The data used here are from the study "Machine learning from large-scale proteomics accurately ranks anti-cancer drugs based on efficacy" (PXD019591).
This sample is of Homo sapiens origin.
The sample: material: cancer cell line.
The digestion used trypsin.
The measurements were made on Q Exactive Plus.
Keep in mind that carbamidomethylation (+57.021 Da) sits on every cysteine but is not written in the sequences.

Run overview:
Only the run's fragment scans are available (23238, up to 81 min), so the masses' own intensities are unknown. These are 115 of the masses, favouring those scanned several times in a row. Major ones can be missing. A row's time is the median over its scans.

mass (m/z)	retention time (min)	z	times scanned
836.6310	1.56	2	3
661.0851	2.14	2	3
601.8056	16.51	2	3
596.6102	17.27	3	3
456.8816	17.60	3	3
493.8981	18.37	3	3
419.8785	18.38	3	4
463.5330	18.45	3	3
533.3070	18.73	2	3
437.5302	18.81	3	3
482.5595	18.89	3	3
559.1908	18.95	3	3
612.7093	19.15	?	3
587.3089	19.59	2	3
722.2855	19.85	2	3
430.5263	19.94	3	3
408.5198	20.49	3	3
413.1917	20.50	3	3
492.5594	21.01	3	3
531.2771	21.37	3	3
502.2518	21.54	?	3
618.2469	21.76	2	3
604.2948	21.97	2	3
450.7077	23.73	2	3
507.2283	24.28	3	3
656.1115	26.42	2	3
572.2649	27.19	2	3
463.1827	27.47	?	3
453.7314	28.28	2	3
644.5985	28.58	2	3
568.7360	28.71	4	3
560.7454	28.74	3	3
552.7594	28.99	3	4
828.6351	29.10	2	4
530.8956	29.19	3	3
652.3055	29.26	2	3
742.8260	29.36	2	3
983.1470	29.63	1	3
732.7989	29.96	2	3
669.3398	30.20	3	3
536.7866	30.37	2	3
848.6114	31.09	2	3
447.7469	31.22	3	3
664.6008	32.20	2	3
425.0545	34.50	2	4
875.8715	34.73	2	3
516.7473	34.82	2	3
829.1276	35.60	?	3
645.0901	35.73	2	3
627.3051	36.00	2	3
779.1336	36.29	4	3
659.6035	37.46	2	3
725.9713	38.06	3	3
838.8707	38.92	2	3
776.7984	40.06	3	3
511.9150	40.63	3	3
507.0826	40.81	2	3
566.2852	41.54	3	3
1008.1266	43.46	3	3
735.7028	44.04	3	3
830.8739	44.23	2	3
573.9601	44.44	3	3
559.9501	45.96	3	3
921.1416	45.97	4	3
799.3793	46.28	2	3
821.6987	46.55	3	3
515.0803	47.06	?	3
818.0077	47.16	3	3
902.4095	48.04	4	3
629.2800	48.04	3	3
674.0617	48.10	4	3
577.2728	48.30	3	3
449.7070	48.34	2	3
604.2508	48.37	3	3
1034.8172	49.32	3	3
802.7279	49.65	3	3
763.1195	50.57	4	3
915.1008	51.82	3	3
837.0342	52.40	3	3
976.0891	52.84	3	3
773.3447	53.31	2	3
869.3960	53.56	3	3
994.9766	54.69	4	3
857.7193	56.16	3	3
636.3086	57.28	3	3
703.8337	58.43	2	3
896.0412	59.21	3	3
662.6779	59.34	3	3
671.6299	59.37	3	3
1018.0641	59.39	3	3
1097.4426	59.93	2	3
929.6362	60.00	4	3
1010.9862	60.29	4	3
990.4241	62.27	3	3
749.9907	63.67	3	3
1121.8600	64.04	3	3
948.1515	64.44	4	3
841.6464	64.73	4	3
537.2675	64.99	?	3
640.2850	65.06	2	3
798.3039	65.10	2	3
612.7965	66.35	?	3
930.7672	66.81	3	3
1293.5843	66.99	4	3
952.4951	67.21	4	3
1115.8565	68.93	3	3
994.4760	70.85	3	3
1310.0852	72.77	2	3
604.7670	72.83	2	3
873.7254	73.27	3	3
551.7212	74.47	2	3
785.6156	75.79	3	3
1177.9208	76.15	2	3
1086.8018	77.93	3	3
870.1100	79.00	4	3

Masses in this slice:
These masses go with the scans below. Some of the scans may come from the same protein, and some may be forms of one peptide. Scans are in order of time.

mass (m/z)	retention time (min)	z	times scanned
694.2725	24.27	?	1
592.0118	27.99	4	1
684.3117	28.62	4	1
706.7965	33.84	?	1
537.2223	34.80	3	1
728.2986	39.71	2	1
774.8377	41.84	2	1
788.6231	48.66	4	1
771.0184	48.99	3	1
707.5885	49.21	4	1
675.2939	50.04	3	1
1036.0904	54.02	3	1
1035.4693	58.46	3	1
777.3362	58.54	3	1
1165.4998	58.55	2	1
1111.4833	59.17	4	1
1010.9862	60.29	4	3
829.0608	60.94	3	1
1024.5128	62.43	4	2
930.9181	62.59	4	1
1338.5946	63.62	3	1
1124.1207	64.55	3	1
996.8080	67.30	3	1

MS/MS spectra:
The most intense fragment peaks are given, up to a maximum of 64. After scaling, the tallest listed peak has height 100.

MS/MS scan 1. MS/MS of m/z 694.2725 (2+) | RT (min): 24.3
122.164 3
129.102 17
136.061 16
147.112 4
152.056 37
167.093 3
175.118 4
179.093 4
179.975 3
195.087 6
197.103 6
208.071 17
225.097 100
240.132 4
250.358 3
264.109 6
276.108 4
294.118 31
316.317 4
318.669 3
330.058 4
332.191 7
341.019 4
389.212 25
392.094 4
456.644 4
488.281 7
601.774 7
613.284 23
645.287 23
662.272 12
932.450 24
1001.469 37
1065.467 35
What it could be: {"SHS[Phospho]METM[Oxidation]VGGQK": 0.65, "SHS[Phospho]M[Oxidation]ETMVGGQK": 0.30}
The site of the modification is ambiguous.
Ion assignments, assuming the first: [(129.10, "y1-18"), (147.11, "y1"), (197.10, "a2"), (225.10, "b2"), (294.12, "b3-98"), (332.19, "y3"), (389.21, "y4"), (392.09, "b3"), (488.28, "y5"), (645.29, "parent-98^2"), (662.27, "parent-64^2"), (932.45, "y9-64"), (1065.47, "y10-98")]

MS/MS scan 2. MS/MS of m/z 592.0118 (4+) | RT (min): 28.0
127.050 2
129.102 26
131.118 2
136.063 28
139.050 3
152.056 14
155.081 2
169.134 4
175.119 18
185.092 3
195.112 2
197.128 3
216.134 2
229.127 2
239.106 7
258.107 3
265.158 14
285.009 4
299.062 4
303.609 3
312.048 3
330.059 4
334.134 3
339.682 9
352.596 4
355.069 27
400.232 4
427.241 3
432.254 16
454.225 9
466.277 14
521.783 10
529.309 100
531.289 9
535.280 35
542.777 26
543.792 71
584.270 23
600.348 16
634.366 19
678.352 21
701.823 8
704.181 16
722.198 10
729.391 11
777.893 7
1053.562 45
What it could be: {"HT[Phospho]SCSSAGNDSKPVQEAPSVAR": 0.35, "HTS[Phospho]CSSAGNDSKPVQEAPSVAR": 0.25, "HTSCS[Phospho]SAGNDSKPVQEAPSVAR": 0.15, "HTSCSS[Phospho]AGNDSKPVQEAPSVAR": 0.10}
The site of the modification is ambiguous.
Ion assignments, assuming the first: [(175.12, "y1"), (229.13, "y2-17"), (265.16, "y5^2"), (432.25, "y4"), (529.31, "y5"), (600.35, "y6"), (722.20, "b6-18"), (729.39, "y7"), (777.89, "y15^2"), (1053.56, "y10")]

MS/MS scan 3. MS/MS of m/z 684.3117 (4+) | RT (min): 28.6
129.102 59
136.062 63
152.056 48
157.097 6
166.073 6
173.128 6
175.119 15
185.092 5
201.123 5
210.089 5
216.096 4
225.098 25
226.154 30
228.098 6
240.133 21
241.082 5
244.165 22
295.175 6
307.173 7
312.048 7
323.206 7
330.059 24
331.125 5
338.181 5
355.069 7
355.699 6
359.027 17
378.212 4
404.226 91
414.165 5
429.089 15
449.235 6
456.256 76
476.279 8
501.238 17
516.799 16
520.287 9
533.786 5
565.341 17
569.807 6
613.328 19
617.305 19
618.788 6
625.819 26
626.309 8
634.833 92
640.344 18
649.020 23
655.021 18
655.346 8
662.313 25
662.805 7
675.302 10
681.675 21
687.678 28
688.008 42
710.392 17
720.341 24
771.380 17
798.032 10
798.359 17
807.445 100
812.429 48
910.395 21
What it could be: {"GSTTNDPPKQS[Phospho]PGSTS[Phospho]PKPPHTLSR": 0.40, "GSTTNDPPKQS[Phospho]PGS[Phospho]TSPKPPHTLSR": 0.15, "GSTTNDPPKQS[Phospho]PGST[Phospho]SPKPPHTLSR": 0.10, "GS[Phospho]TTNDPPKQSPGSTS[Phospho]PKPPHTLSR": 0.05}
The site of the modification is ambiguous.
Ion assignments, assuming the first: [(175.12, "y1"), (228.10, "b3-18"), (307.17, "y5^2"), (323.21, "internal-PPK"), (331.13, "internal-TND"), (355.70, "y6^2"), (404.23, "y7^2"), (476.28, "y4"), (516.80, "y9^2"), (710.39, "y6"), (720.34, "y19^3"), (771.38, "y14^2"), (807.45, "y7"), (910.40, "y16-17^2")]

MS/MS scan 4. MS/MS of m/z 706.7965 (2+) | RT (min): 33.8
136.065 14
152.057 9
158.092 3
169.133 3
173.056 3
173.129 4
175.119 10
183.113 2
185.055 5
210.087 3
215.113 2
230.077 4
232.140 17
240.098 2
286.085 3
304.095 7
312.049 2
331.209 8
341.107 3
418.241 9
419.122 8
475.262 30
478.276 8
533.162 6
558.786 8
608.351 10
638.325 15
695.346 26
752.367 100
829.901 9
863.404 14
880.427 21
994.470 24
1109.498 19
What it could be: {"DGMDNQGGYGSVGR": 0.99}
Ion assignments: [(158.09, "y1-17"), (173.06, "b2"), (175.12, "y1"), (215.11, "y2-17"), (230.08, "internal-DN"), (232.14, "y2"), (286.09, "b3-18"), (304.10, "b3"), (331.21, "y3"), (418.24, "y4"), (419.12, "b4"), (475.26, "y5"), (533.16, "b5"), (638.33, "y6"), (695.35, "y7"), (752.37, "y8"), (863.40, "y9-17"), (880.43, "y9"), (994.47, "y10"), (1109.50, "y11")]

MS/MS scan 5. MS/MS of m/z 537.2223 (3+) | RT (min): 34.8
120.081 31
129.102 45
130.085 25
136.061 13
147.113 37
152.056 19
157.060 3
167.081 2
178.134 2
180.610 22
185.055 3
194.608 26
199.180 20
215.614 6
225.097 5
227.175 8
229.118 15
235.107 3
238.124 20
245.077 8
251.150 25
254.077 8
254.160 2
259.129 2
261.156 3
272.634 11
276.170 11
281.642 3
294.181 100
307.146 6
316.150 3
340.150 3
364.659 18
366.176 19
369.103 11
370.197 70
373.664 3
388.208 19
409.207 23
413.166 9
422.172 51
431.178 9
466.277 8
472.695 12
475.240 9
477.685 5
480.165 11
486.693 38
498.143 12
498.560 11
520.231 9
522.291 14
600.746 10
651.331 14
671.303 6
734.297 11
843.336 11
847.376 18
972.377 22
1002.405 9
What it could be: {"HIHSS[Phospho]SDDEIDFK": 0.50, "HIHSSS[Phospho]DDEIDFK": 0.45}
The site of the modification is ambiguous.
Ion assignments, assuming the first: [(120.08, "imm F"), (129.10, "y1-18"), (130.09, "y1-17"), (147.11, "y1"), (194.61, "b3^2"), (225.10, "internal-HS"), (229.12, "b4-18^2"), (238.12, "b4^2"), (245.08, "internal-DE"), (251.15, "b2"), (272.63, "b5-98^2"), (276.17, "y2-18"), (294.18, "y2"), (316.15, "b6-98^2"), (370.20, "b3-18"), (373.66, "b7-98^2"), (388.21, "b3"), (409.21, "y3"), (431.18, "b8-98^2"), (475.24, "b4"), (480.17, "b8^2"), (522.29, "y4"), (651.33, "y5")]

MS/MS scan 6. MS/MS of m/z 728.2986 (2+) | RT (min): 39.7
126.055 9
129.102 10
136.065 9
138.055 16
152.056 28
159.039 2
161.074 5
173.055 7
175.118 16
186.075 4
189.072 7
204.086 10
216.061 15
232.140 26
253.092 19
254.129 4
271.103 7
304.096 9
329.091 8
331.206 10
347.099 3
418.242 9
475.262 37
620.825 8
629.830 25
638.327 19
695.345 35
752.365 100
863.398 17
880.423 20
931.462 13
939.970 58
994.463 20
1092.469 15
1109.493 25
Compared with scan 4, the neutral mass is about 43.00 Da heavier. Recurring here: that scan's y4, y5, y6, y7, y8, y9, y10 and y11. Moved by the same mass: scan 4's b2 to 216.06, b3 to 347.10.
What it could be: {"[Carbamyl]-DGMDNQGGYGSVGR": 0.85}
Ion assignments: [(159.04, "b1"), (175.12, "y1"), (216.06, "b2"), (232.14, "y2"), (304.10, "internal-GMD"), (329.09, "b3-18"), (331.21, "y3"), (347.10, "b3"), (418.24, "y4"), (475.26, "y5"), (638.33, "y6"), (695.35, "y7"), (752.37, "y8"), (863.40, "y9-17"), (880.42, "y9"), (994.46, "y10"), (1092.47, "y11-17"), (1109.49, "y11")]

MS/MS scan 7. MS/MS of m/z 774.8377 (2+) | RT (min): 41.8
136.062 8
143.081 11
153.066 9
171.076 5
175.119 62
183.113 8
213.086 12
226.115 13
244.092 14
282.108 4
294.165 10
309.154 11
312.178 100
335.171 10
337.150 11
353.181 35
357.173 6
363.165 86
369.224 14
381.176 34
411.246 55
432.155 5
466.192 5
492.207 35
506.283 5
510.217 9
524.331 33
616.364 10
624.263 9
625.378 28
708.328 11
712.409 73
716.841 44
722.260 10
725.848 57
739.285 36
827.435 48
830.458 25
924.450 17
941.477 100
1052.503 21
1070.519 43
What it could be: {"[Gln->pyro-Glu]-QVST[Phospho]ENDSTLVHR": 0.55, "[Gln->pyro-Glu]-QVS[Phospho]TENDSTLVHR": 0.45}
The site of the modification is ambiguous.
Ion assignments, assuming the first: [(175.12, "y1"), (183.11, "a2"), (244.09, "internal-EN"), (294.17, "y2-18"), (312.18, "y2"), (381.18, "b4-98"), (411.25, "y3"), (510.22, "b5-98"), (524.33, "y4"), (624.26, "b6-98"), (625.38, "y5"), (712.41, "y6"), (725.85, "parent-98^2"), (739.29, "b7-98"), (827.44, "y7"), (924.45, "y8-17"), (941.48, "y8"), (1052.50, "y9-18"), (1070.52, "y9")]

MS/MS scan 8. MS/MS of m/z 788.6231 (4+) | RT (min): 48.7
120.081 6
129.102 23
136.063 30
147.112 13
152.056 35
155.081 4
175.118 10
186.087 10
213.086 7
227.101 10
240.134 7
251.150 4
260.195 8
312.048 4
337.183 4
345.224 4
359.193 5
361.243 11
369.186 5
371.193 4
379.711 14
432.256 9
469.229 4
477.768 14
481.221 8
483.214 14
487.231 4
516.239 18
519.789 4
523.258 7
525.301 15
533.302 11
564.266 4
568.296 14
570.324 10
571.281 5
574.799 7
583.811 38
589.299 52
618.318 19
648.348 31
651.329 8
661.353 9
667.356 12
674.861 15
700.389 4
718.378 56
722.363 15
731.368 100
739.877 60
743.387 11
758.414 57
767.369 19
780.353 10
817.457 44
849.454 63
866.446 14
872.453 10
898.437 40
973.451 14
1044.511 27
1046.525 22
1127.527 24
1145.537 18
What it could be: {"KQELANSSDATLPDRPLS[Phospho]PPLT[Phospho]APPTM[Oxidation]K": 0.90}
Ion assignments: [(129.10, "y1-18"), (147.11, "y1"), (240.13, "b2-17"), (487.23, "b9^2"), (525.30, "y5-64"), (564.27, "b11-18^2"), (570.32, "b5"), (571.28, "y5-18"), (589.30, "y5"), (898.44, "y16-98^2"), (973.45, "b9"), (1127.53, "b11-18"), (1145.54, "b11")]

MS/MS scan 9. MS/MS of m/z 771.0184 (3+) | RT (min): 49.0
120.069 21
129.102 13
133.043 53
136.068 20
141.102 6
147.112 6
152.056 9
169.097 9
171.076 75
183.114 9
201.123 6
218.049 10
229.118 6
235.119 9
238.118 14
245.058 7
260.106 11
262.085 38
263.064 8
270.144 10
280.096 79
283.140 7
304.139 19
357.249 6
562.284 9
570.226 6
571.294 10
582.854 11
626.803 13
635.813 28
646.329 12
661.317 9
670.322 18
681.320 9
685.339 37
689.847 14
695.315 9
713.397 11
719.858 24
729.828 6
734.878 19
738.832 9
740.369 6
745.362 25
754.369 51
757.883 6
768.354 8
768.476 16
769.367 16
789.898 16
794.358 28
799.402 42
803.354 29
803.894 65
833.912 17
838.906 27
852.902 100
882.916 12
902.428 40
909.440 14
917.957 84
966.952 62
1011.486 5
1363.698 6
What it could be: {"APS[Phospho]PHVVQENLHSEVVEVCT": 0.98}
Ion assignments: [(133.04, "imm C(cam)"), (141.10, "a2"), (169.10, "b2"), (201.12, "internal-EV-28"), (229.12, "internal-EV"), (235.12, "internal-PH"), (238.12, "b3-98"), (260.11, "internal-VC"), (262.09, "y2-18"), (280.10, "y2"), (571.29, "b6-98"), (646.33, "b12-98^2"), (689.85, "b13-98^2"), (695.32, "b12^2"), (729.83, "b13-18^2"), (738.83, "b13^2"), (754.37, "b14-98^2"), (768.35, "b7"), (794.36, "b14-18^2"), (803.35, "b14^2"), (803.89, "b15-98^2"), (852.90, "b15^2"), (902.43, "b16^2"), (917.96, "b17-98^2"), (966.95, "b17^2")]

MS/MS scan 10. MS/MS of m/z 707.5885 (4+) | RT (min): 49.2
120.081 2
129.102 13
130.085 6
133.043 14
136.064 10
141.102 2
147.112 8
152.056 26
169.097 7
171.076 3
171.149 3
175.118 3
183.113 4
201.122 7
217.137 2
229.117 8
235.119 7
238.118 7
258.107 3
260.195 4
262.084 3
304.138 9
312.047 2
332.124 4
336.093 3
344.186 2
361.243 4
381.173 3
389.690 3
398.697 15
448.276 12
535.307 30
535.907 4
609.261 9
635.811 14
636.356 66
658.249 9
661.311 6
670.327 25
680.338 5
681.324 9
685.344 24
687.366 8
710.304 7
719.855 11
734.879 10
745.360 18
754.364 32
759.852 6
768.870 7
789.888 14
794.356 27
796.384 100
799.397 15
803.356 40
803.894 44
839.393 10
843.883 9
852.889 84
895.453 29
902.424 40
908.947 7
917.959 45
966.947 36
Against scan 9, this peptide measures about 516.29 Da heavier. Shared peaks include that scan's b2, b14^2, b15^2, b16^2 and b17^2. Shifted by that mass: scan 9's y2 to 796.38 (y7 here).
What it could be: {"APS[Phospho]PHVVQENLHSEVVEVCTSSTLK": 0.98}
Ion assignments: [(129.10, "y1-18"), (130.09, "y1-17"), (133.04, "imm C(cam)"), (141.10, "a2"), (147.11, "y1"), (169.10, "b2"), (201.12, "internal-EV-28"), (229.12, "internal-EV"), (235.12, "internal-PH"), (238.12, "b3-98"), (258.11, "internal-QE"), (260.20, "y2"), (262.08, "internal-CT"), (336.09, "b3"), (361.24, "y3"), (389.69, "y7-18^2"), (398.70, "y7^2"), (448.28, "y4"), (535.31, "y5"), (535.91, "b14^3"), (636.36, "y6"), (719.86, "y13^2"), (754.36, "b14-98^2"), (794.36, "b14-18^2"), (796.38, "y7"), (803.36, "b14^2"), (803.89, "b15-98^2"), (843.88, "b15-18^2"), (852.89, "b15^2"), (895.45, "y8"), (902.42, "b16^2"), (917.96, "b17-98^2"), (966.95, "b17^2")]

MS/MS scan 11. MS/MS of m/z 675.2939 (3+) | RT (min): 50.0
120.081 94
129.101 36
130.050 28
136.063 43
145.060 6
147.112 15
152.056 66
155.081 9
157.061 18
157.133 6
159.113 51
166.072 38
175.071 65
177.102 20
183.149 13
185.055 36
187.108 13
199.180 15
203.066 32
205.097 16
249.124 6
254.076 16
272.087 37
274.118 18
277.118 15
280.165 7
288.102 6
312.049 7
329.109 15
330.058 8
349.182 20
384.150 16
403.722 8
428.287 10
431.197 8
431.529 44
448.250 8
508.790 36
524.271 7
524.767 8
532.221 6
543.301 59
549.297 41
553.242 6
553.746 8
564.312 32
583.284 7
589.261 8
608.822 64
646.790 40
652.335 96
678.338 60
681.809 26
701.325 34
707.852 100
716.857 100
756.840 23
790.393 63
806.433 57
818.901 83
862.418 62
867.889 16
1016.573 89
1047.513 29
What it could be: {"DSSGFESMS[Phospho]PIKETVSSR": 0.99}
Ion assignments: [(120.08, "imm F"), (145.06, "internal-SG"), (159.11, "internal-VS-28"), (175.07, "a2"), (177.10, "internal-GF-28"), (185.06, "b2-18"), (187.11, "internal-VS"), (203.07, "b2"), (205.10, "internal-GF"), (249.12, "internal-FE-28"), (272.09, "b3-18"), (277.12, "internal-FE"), (329.11, "b4-18"), (349.18, "y3"), (403.72, "y7^2"), (448.25, "y4"), (508.79, "y9^2"), (543.30, "y10-98^2"), (549.30, "y5"), (583.28, "y10-18^2"), (608.82, "y11-98^2"), (652.34, "y12-98^2"), (678.34, "y6"), (701.33, "y12^2"), (716.86, "y13-98^2"), (756.84, "y13-18^2"), (790.39, "y14-98^2"), (806.43, "y7"), (818.90, "y15-98^2"), (862.42, "y16-98^2"), (867.89, "y15^2"), (1016.57, "y9")]

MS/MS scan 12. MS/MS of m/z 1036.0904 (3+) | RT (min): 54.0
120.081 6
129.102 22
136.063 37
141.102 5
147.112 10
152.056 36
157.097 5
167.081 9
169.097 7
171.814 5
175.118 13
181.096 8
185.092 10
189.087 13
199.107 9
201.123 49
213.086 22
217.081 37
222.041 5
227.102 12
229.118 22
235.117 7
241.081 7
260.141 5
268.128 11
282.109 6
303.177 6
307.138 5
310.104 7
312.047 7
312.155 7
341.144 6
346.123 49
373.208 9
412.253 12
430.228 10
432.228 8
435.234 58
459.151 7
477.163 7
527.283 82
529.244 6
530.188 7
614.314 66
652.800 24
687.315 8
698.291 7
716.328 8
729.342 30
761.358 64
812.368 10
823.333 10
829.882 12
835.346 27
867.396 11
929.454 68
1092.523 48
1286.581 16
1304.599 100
What it could be: {"SEEMADTLEEGSASPTS[Phospho]PDYSLDSPGPEK": 0.90}
Ion assignments: [(129.10, "y1-18"), (147.11, "y1"), (157.10, "internal-SP-28"), (167.08, "internal-SP-18"), (181.10, "internal-PT-18"), (185.09, "internal-SP"), (189.09, "a2"), (199.11, "internal-PT"), (201.12, "internal-SL"), (213.09, "internal-PD"), (217.08, "b2"), (227.10, "internal-PE"), (229.12, "internal-LD"), (346.12, "b3"), (373.21, "y3"), (430.23, "y4"), (459.15, "b4-18"), (477.16, "b4"), (527.28, "y5"), (530.19, "b5-18"), (614.31, "y6"), (652.80, "y12^2"), (687.32, "y13-98^2"), (729.34, "y7"), (829.88, "y16-98^2"), (835.35, "y15^2"), (929.45, "y9"), (1092.52, "y10"), (1286.58, "y12-18"), (1304.60, "y12")]

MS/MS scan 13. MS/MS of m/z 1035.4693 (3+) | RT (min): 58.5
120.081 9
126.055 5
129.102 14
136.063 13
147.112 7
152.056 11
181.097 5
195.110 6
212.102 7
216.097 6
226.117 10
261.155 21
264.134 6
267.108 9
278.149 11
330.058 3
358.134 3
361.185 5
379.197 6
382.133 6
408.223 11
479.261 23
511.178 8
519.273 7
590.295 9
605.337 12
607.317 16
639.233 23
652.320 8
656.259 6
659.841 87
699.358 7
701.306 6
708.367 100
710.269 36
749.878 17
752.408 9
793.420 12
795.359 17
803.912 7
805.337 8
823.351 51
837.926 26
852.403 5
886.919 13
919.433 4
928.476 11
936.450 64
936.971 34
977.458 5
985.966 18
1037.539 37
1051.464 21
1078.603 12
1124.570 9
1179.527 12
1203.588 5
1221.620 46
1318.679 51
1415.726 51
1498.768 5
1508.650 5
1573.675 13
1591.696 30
What it could be: {"HEDEQALLDQNSQT[Phospho]PPPSPFSVQAFNK": 0.70, "HEDEQALLDQNS[Phospho]QTPPPSPFSVQAFNK": 0.30}
The site of the modification is ambiguous.
Ion assignments, assuming the first: [(120.08, "imm F"), (129.10, "y1-18"), (147.11, "y1"), (195.11, "internal-PP"), (216.10, "internal-SQ"), (261.16, "y2"), (267.11, "b2"), (358.13, "internal-DQN"), (379.20, "internal-PPPS"), (382.13, "b3"), (408.22, "y3"), (479.26, "y4"), (511.18, "b4"), (519.27, "y9^2"), (590.30, "y5-17"), (607.32, "y5"), (639.23, "b5"), (659.84, "y12^2"), (699.36, "y13-18^2"), (708.37, "y13^2"), (710.27, "b6"), (749.88, "y14-98^2"), (793.42, "y7"), (795.36, "a7"), (805.34, "b7-18"), (823.35, "b7"), (1037.54, "y9"), (1051.46, "b9"), (1124.57, "y10"), (1179.53, "b10"), (1221.62, "y11"), (1318.68, "y12"), (1415.73, "y13"), (1498.77, "y14-98"), (1508.65, "b13"), (1591.70, "b14-98")]

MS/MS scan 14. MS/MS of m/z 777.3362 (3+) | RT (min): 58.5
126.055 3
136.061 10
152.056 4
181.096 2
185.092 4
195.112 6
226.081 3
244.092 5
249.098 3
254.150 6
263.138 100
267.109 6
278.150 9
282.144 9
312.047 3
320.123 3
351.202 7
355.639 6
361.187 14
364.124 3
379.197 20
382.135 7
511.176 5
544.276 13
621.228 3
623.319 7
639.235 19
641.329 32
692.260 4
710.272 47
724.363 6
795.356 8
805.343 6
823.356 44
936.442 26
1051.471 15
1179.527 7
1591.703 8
What it could be: {"HEDEQALLDQNSQT[Phospho]PPPSPF": 0.55, "HEDEQALLDQNS[Phospho]QTPPPSPF": 0.45}
The site of the modification is ambiguous.
Ion assignments, assuming the first: [(185.09, "internal-PS"), (195.11, "internal-PP"), (244.09, "internal-DQ"), (249.10, "b2-18"), (263.14, "y2"), (267.11, "b2"), (282.14, "internal-PPS"), (320.12, "b5^2"), (355.64, "b6^2"), (364.12, "b3-18"), (379.20, "internal-PPPS"), (382.14, "b3"), (511.18, "b4"), (544.28, "y5"), (621.23, "b5-18"), (623.32, "y6-18"), (639.24, "b5"), (641.33, "y6"), (692.26, "b6-18"), (710.27, "b6"), (724.36, "y7-98"), (795.36, "a7"), (805.34, "b7-18"), (823.36, "b7"), (936.44, "b8"), (1051.47, "b9"), (1179.53, "b10"), (1591.70, "b14-98")]

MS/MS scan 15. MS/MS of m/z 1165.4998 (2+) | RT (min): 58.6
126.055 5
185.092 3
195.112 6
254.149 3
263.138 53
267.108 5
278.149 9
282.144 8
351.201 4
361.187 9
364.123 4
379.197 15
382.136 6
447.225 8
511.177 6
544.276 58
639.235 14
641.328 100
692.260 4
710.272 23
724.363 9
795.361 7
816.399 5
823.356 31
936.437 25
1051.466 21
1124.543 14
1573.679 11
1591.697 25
What it could be: {"HEDEQALLDQNSQT[Phospho]PPPSPF": 0.50, "HEDEQALLDQNS[Phospho]QTPPPSPF": 0.45}
The site of the modification is ambiguous.
Ion assignments, assuming the first: [(185.09, "internal-PS"), (195.11, "internal-PP"), (263.14, "y2"), (267.11, "b2"), (282.14, "internal-PPS"), (364.12, "b3-18"), (379.20, "internal-PPPS"), (382.14, "b3"), (447.23, "y4"), (511.18, "b4"), (544.28, "y5"), (639.24, "b5"), (641.33, "y6"), (692.26, "b6-18"), (710.27, "b6"), (724.36, "y7-98"), (795.36, "a7"), (823.36, "b7"), (936.44, "b8"), (1051.47, "b9"), (1591.70, "b14-98")]

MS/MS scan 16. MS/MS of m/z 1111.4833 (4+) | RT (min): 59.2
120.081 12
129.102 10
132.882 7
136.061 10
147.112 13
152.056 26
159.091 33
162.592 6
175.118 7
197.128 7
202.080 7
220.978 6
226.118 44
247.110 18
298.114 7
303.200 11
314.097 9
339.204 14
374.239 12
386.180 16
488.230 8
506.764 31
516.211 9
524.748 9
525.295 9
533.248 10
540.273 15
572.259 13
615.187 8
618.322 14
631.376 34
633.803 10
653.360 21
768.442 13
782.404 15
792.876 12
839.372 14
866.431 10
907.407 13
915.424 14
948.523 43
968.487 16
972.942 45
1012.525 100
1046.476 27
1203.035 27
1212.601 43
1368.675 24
What it could be: {"LSNPQIEWQNS[Phospho]TIDSEDGEQFDNMTDGVAEPM[Oxidation]HGSLAGVK": 0.35, "LSNPQIEWQNSTIDS[Phospho]EDGEQFDNMTDGVAEPM[Oxidation]HGSLAGVK": 0.35, "LSNPQIEWQNST[Phospho]IDSEDGEQFDNMTDGVAEPM[Oxidation]HGSLAGVK": 0.20}
The site of the modification is ambiguous.
Ion assignments, assuming the first: [(120.08, "imm F"), (129.10, "y1-18"), (147.11, "y1"), (159.09, "imm W"), (202.08, "internal-SN"), (226.12, "internal-PQ"), (303.20, "y3"), (339.20, "internal-PQI"), (374.24, "y4"), (506.76, "y10^2"), (540.27, "b5"), (631.38, "y7"), (653.36, "b6"), (768.44, "y8"), (782.40, "b7"), (792.88, "y16^2"), (915.42, "y18^2"), (948.52, "y10-64"), (968.49, "b8"), (972.94, "y19^2"), (1012.53, "y10"), (1046.48, "y20^2"), (1212.60, "y12"), (1368.68, "y14")]

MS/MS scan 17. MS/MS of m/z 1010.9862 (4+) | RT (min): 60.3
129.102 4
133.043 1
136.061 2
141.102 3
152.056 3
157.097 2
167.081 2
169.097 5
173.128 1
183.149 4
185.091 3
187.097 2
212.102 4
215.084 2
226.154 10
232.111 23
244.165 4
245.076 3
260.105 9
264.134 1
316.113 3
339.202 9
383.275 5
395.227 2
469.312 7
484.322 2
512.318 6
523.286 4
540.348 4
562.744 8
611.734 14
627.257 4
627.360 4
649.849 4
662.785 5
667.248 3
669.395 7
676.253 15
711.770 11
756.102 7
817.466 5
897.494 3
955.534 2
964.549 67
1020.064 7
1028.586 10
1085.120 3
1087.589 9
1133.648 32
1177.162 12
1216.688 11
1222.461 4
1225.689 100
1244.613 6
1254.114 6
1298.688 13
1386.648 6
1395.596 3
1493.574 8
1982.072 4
What it could be: {"RLLEDS[Phospho]DS[Phospho]EDEAAPSPLQPALRPNPTAILDEAPKPK": 0.90}
Ion assignments: [(129.10, "y1-18"), (141.10, "internal-AP-28"), (157.10, "internal-PS-28"), (167.08, "internal-PS-18"), (169.10, "internal-AP"), (185.09, "internal-PS"), (212.10, "internal-PN"), (226.15, "y2-18"), (244.17, "y2"), (245.08, "internal-ED"), (316.11, "internal-DEA"), (339.20, "internal-PLQ"), (383.28, "b3"), (395.23, "internal-PSPL"), (469.31, "y4"), (484.32, "a4"), (512.32, "b4"), (523.29, "internal-PSPLQ"), (540.35, "y5"), (611.73, "b10-98^2"), (669.40, "y6"), (676.25, "b11-98^2"), (711.77, "b12-98^2"), (756.10, "y21^3"), (817.47, "y23^3"), (897.49, "y8"), (964.55, "y18^2"), (1020.06, "y19-17^2"), (1028.59, "y19^2"), (1085.12, "y20^2"), (1133.65, "y21^2"), (1177.16, "y22^2"), (1216.69, "y23-18^2"), (1222.46, "b10-98"), (1225.69, "y23^2"), (1493.57, "b13-98")]

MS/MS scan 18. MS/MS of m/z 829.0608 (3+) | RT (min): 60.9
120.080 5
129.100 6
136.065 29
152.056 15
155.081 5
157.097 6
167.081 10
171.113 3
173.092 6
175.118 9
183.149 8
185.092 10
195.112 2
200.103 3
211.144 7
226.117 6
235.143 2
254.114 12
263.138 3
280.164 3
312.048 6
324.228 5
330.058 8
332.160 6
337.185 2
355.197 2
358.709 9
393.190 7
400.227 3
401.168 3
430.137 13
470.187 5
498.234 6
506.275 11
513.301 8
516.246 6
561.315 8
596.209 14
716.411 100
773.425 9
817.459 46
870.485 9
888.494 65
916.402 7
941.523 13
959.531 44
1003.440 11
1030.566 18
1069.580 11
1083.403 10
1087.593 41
What it could be: {"VYS[Phospho]PSPSSESPSLGAAATPIIMSR": 0.98}
Ion assignments: [(155.08, "internal-AT-18"), (157.10, "internal-PS-28"), (167.08, "internal-PS-18"), (171.11, "internal-LG"), (173.09, "internal-AT"), (175.12, "y1"), (183.15, "internal-PI-28"), (185.09, "internal-PS"), (200.10, "internal-GAA"), (211.14, "internal-PI"), (235.14, "a2"), (263.14, "b2"), (324.23, "internal-PII"), (332.16, "b3-98"), (355.20, "internal-PSLG"), (358.71, "y6^2"), (393.19, "y3"), (400.23, "y7-18^2"), (401.17, "internal-PSSE"), (430.14, "b3"), (506.28, "y4"), (516.25, "b5-98"), (596.21, "b5-18"), (716.41, "y6"), (817.46, "y7"), (870.49, "y8-18"), (888.49, "y8"), (916.40, "b9-98"), (941.52, "y9-18"), (959.53, "y9"), (1003.44, "b10-98"), (1030.57, "y10"), (1069.58, "y11-18"), (1083.40, "b10-18"), (1087.59, "y11")]

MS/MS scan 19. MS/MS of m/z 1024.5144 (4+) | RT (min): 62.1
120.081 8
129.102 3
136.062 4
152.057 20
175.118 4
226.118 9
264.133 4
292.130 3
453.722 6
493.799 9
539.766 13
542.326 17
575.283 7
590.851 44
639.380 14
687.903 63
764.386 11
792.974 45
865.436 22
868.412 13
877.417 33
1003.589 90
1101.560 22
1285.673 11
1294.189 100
What it could be: {"QYLEAFATATASGVPNGEDS[Phospho]PPQVPLPPPPPPPPRPVAR": 0.65, "QYLEAFAT[Phospho]ATASGVPNGEDSPPQVPLPPPPPPPPRPVAR": 0.15, "QYLEAFATAT[Phospho]ASGVPNGEDSPPQVPLPPPPPPPPRPVAR": 0.05}
The site of the modification is ambiguous.
Ion assignments, assuming the first: [(120.08, "imm F"), (175.12, "y1"), (226.12, "internal-PQ"), (264.13, "a2"), (292.13, "b2"), (493.80, "y9^2"), (542.33, "y10^2"), (590.85, "y11^2"), (639.38, "y12^2"), (687.90, "y13^2"), (792.97, "y15^2"), (1003.59, "y19^2"), (1294.19, "y25-98^2")]

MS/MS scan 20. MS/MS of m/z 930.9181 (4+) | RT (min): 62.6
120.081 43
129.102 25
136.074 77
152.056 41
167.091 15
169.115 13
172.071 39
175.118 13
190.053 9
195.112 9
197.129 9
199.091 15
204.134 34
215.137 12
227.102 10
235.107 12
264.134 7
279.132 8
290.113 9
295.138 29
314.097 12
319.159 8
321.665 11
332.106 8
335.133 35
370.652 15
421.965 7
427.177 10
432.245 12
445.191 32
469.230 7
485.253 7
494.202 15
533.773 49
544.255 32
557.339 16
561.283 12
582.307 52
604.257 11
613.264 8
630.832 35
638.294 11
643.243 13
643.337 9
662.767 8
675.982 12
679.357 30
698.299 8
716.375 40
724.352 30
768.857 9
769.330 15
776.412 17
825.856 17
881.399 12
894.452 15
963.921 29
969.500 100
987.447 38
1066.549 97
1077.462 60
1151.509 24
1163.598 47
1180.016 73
What it could be: {"TLGSQS[Phospho]FNTSDSAMLTPPSS[Phospho]PPPPPPPGEEPATLR": 0.10, "TLGSQSFNTSDSAMLT[Phospho]PPSS[Phospho]PPPPPPPGEEPATLR": 0.10, "TLGSQS[Phospho]FNTSDSAMLT[Phospho]PPSSPPPPPPPGEEPATLR": 0.05, "TLGS[Phospho]QSFNTSDSAMLTPPSS[Phospho]PPPPPPPGEEPATLR": 0.05}
The site of the modification is ambiguous.
Ion assignments, assuming the first: [(120.08, "imm F"), (175.12, "y1"), (197.13, "b2-18"), (215.14, "b2"), (485.25, "y9^2"), (533.77, "y10^2"), (557.34, "y5"), (582.31, "y11^2"), (630.83, "y12^2"), (643.24, "internal-PPSS[Phospho]PP"), (679.36, "y13^2"), (776.41, "y15^2"), (969.50, "y9"), (1066.55, "y10"), (1163.60, "y11")]

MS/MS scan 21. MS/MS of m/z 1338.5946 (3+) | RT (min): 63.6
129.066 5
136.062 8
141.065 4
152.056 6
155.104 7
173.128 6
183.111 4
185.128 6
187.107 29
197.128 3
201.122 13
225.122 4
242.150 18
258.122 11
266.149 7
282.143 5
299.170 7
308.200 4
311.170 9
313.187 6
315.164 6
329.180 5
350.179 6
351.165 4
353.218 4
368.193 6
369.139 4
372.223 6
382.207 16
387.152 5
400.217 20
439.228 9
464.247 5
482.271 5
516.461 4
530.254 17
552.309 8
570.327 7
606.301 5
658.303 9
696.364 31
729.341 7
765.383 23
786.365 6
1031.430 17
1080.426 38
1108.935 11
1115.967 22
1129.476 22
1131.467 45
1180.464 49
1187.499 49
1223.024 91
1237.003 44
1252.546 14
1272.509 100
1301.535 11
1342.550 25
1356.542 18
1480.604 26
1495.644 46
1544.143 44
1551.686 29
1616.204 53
What it could be: {"VDIPRDS[Phospho]GCFEGSESGRDDAELAGTEEQLQGLSLAGAP": 0.75, "VDIPRDSGCFEGS[Phospho]ESGRDDAELAGTEEQLQGLSLAGAP": 0.05, "VDIPRDSGCFEGSES[Phospho]GRDDAELAGTEEQLQGLSLAGAP": 0.05}
The site of the modification is ambiguous.
Ion assignments, assuming the first: [(129.07, "internal-AG"), (173.13, "internal-LS-28"), (183.11, "internal-LS-18"), (185.13, "internal-LA"), (187.11, "y2"), (201.12, "internal-LS"), (242.15, "internal-QL"), (299.17, "internal-LQG"), (313.19, "internal-LAGA"), (315.16, "y4"), (329.18, "internal-SLAG"), (369.14, "internal-EEQ-18"), (387.15, "internal-EEQ"), (482.27, "internal-DIPR"), (658.30, "b12-98^2"), (696.36, "b6"), (765.38, "b7-98"), (1031.43, "b19-98^2"), (1080.43, "b9"), (1131.47, "b21-98^2"), (1180.46, "b21^2"), (1237.00, "b22^2"), (1272.51, "b23^2"), (1342.55, "b25-18^2"), (1356.54, "b11"), (1480.60, "b27^2"), (1495.64, "b28-98^2"), (1616.20, "b30-98^2")]

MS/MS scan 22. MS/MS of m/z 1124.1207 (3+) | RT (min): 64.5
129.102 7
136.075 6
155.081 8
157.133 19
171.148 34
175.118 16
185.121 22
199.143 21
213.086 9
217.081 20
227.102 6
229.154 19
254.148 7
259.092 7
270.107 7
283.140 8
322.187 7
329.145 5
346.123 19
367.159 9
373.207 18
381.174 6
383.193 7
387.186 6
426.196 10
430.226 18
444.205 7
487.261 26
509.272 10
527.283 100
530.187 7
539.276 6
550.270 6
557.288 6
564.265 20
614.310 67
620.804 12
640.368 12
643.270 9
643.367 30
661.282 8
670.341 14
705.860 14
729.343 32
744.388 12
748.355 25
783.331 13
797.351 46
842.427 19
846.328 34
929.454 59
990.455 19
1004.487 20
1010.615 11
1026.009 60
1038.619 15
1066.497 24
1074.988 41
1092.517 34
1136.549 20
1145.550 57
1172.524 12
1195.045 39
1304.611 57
What it could be: {"ALSEEMADTLEEGSAS[Phospho]PTS[Phospho]PDYSLDSPGPEK": 0.35, "ALSEEMADT[Phospho]LEEGSASPTS[Phospho]PDYSLDSPGPEK": 0.15, "ALSEEMADT[Phospho]LEEGSAS[Phospho]PTSPDYSLDSPGPEK": 0.10, "ALSEEMADTLEEGS[Phospho]ASPTS[Phospho]PDYSLDSPGPEK": 0.05}
The site of the modification is ambiguous.
Ion assignments, assuming the first: [(129.10, "y1-18"), (136.08, "imm Y"), (157.13, "a2"), (254.15, "b3-18"), (346.12, "internal-SEE"), (373.21, "y3"), (381.17, "internal-PGPE"), (383.19, "b4-18"), (430.23, "y4"), (509.27, "y5-18"), (527.28, "y5"), (614.31, "y6"), (643.27, "b6-18"), (661.28, "b6"), (729.34, "y7"), (842.43, "y8"), (929.45, "y9"), (1092.52, "y10"), (1172.52, "b11-18"), (1304.61, "y12")]

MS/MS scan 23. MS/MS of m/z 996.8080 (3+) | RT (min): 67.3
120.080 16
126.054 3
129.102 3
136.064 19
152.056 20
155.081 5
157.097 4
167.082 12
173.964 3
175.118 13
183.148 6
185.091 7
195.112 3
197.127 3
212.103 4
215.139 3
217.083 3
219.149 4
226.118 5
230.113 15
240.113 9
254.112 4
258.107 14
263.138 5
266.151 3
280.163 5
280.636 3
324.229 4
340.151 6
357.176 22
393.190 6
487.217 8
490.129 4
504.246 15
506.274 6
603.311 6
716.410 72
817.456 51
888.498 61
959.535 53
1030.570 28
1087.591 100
What it could be: {"QEVFVYS[Phospho]PSPSSESPSLGAAATPIIMSR": 0.40, "QEVFVYSPSPSSES[Phospho]PSLGAAATPIIMSR": 0.15, "QEVFVYSPS[Phospho]PSSESPSLGAAATPIIMSR": 0.15, "QEVFVY[Phospho]SPSPSSESPSLGAAATPIIMSR": 0.10}
The site of the modification is ambiguous.
Ion assignments, assuming the first: [(120.08, "imm F"), (157.10, "internal-PS-28"), (167.08, "internal-PS-18"), (175.12, "y1"), (185.09, "internal-PS"), (217.08, "internal-SE"), (230.11, "a2"), (258.11, "b2"), (263.14, "internal-VY"), (324.23, "internal-PII"), (340.15, "b3-17"), (357.18, "b3"), (393.19, "y3"), (487.22, "b4-17"), (504.25, "b4"), (506.27, "y4"), (603.31, "b5"), (716.41, "y6"), (817.46, "y7"), (888.50, "y8"), (959.54, "y9"), (1030.57, "y10"), (1087.59, "y11")]

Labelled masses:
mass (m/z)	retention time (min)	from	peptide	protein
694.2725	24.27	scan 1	SHS[Phospho]METM[Oxidation]VGGQK (site uncertain)	RAP1GAP2
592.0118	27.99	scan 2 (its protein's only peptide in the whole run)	HT[Phospho]SCSSAGNDSKPVQEAPSVAR (site uncertain)	STIM2 (rests on one peptide)
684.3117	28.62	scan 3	GSTTNDPPKQS[Phospho]PGSTS[Phospho]PKPPHTLSR (only a guess)	RRP8, if the peptide is right
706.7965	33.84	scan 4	DGMDNQGGYGSVGR	HNRNPH3
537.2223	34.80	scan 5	HIHSS[Phospho]SDDEIDFK (site uncertain)	PPP6R3
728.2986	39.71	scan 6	[Carbamyl]-DGMDNQGGYGSVGR	HNRNPH3
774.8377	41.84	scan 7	[Gln->pyro-Glu]-QVST[Phospho]ENDSTLVHR (site uncertain)	MYCBP2
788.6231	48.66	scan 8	KQELANSSDATLPDRPLS[Phospho]PPLT[Phospho]APPTM[Oxidation]K	RAP1GAP2
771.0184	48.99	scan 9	APS[Phospho]PHVVQENLHSEVVEVCT	MYCBP2
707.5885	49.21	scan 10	APS[Phospho]PHVVQENLHSEVVEVCTSSTLK	MYCBP2
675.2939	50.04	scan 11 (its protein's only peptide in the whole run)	DSSGFESMS[Phospho]PIKETVSSR	CDCA2 (rests on one peptide)
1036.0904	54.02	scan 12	SEEMADTLEEGSASPTS[Phospho]PDYSLDSPGPEK	SASH3
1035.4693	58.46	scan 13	HEDEQALLDQNSQT[Phospho]PPPSPFSVQAFNK (site uncertain)	MYCBP2
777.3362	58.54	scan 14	HEDEQALLDQNSQT[Phospho]PPPSPF (site uncertain)	MYCBP2
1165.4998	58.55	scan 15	HEDEQALLDQNSQT[Phospho]PPPSPF (site uncertain)	MYCBP2
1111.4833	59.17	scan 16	LSNPQIEWQNS[Phospho]TIDSEDGEQFDNMTDGVAEPM[Oxidation]HGSLAGVK (site uncertain)	ADNP
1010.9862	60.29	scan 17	RLLEDS[Phospho]DS[Phospho]EDEAAPSPLQPALRPNPTAILDEAPKPK	YJU2
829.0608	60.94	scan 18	VYS[Phospho]PSPSSESPSLGAAATPIIMSR	RAP1GAP2
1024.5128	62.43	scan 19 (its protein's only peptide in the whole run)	QYLEAFATATASGVPNGEDS[Phospho]PPQVPLPPPPPPPPRPVAR (site uncertain)	ZBTB7B (rests on one peptide)
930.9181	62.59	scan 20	TLGSQS[Phospho]FNTSDSAMLTPPSS[Phospho]PPPPPPPGEEPATLR (only a guess)	MICAL3, if the peptide is right
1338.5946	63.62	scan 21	VDIPRDS[Phospho]GCFEGSESGRDDAELAGTEEQLQGLSLAGAP (site uncertain)	SASH3
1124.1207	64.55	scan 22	ALSEEMADTLEEGSAS[Phospho]PTS[Phospho]PDYSLDSPGPEK (only a guess)	SASH3, if the peptide is right
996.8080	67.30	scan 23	QEVFVYS[Phospho]PSPSSESPSLGAAATPIIMSR (only a guess)	RAP1GAP2, if the peptide is right

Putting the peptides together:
- Scans 1, 8 and 18: 3 peptides of Rap1 GTPase-activating protein 2 (RAP1GAP2, Q684P5). These scans cover residues 28-55, 505-516 and 676-699 of its 730 residues. Scan 23 may belong here too.
- Scans 7, 9, 10, 13, 14 and 15: 5 peptides of E3 ubiquitin-protein ligase MYCBP2 (MYCBP2, O75592). These scans cover residues 1622-1634, 2670-2696 and 2918-2942 of its 4678 residues.
- Scans 12 and 21: 2 peptides of SAM and SH3 domain-containing protein 3 (SASH3, O75995). These scans cover residues 97-125 and 343-380 of its 380 residues. Scan 22 may belong here too.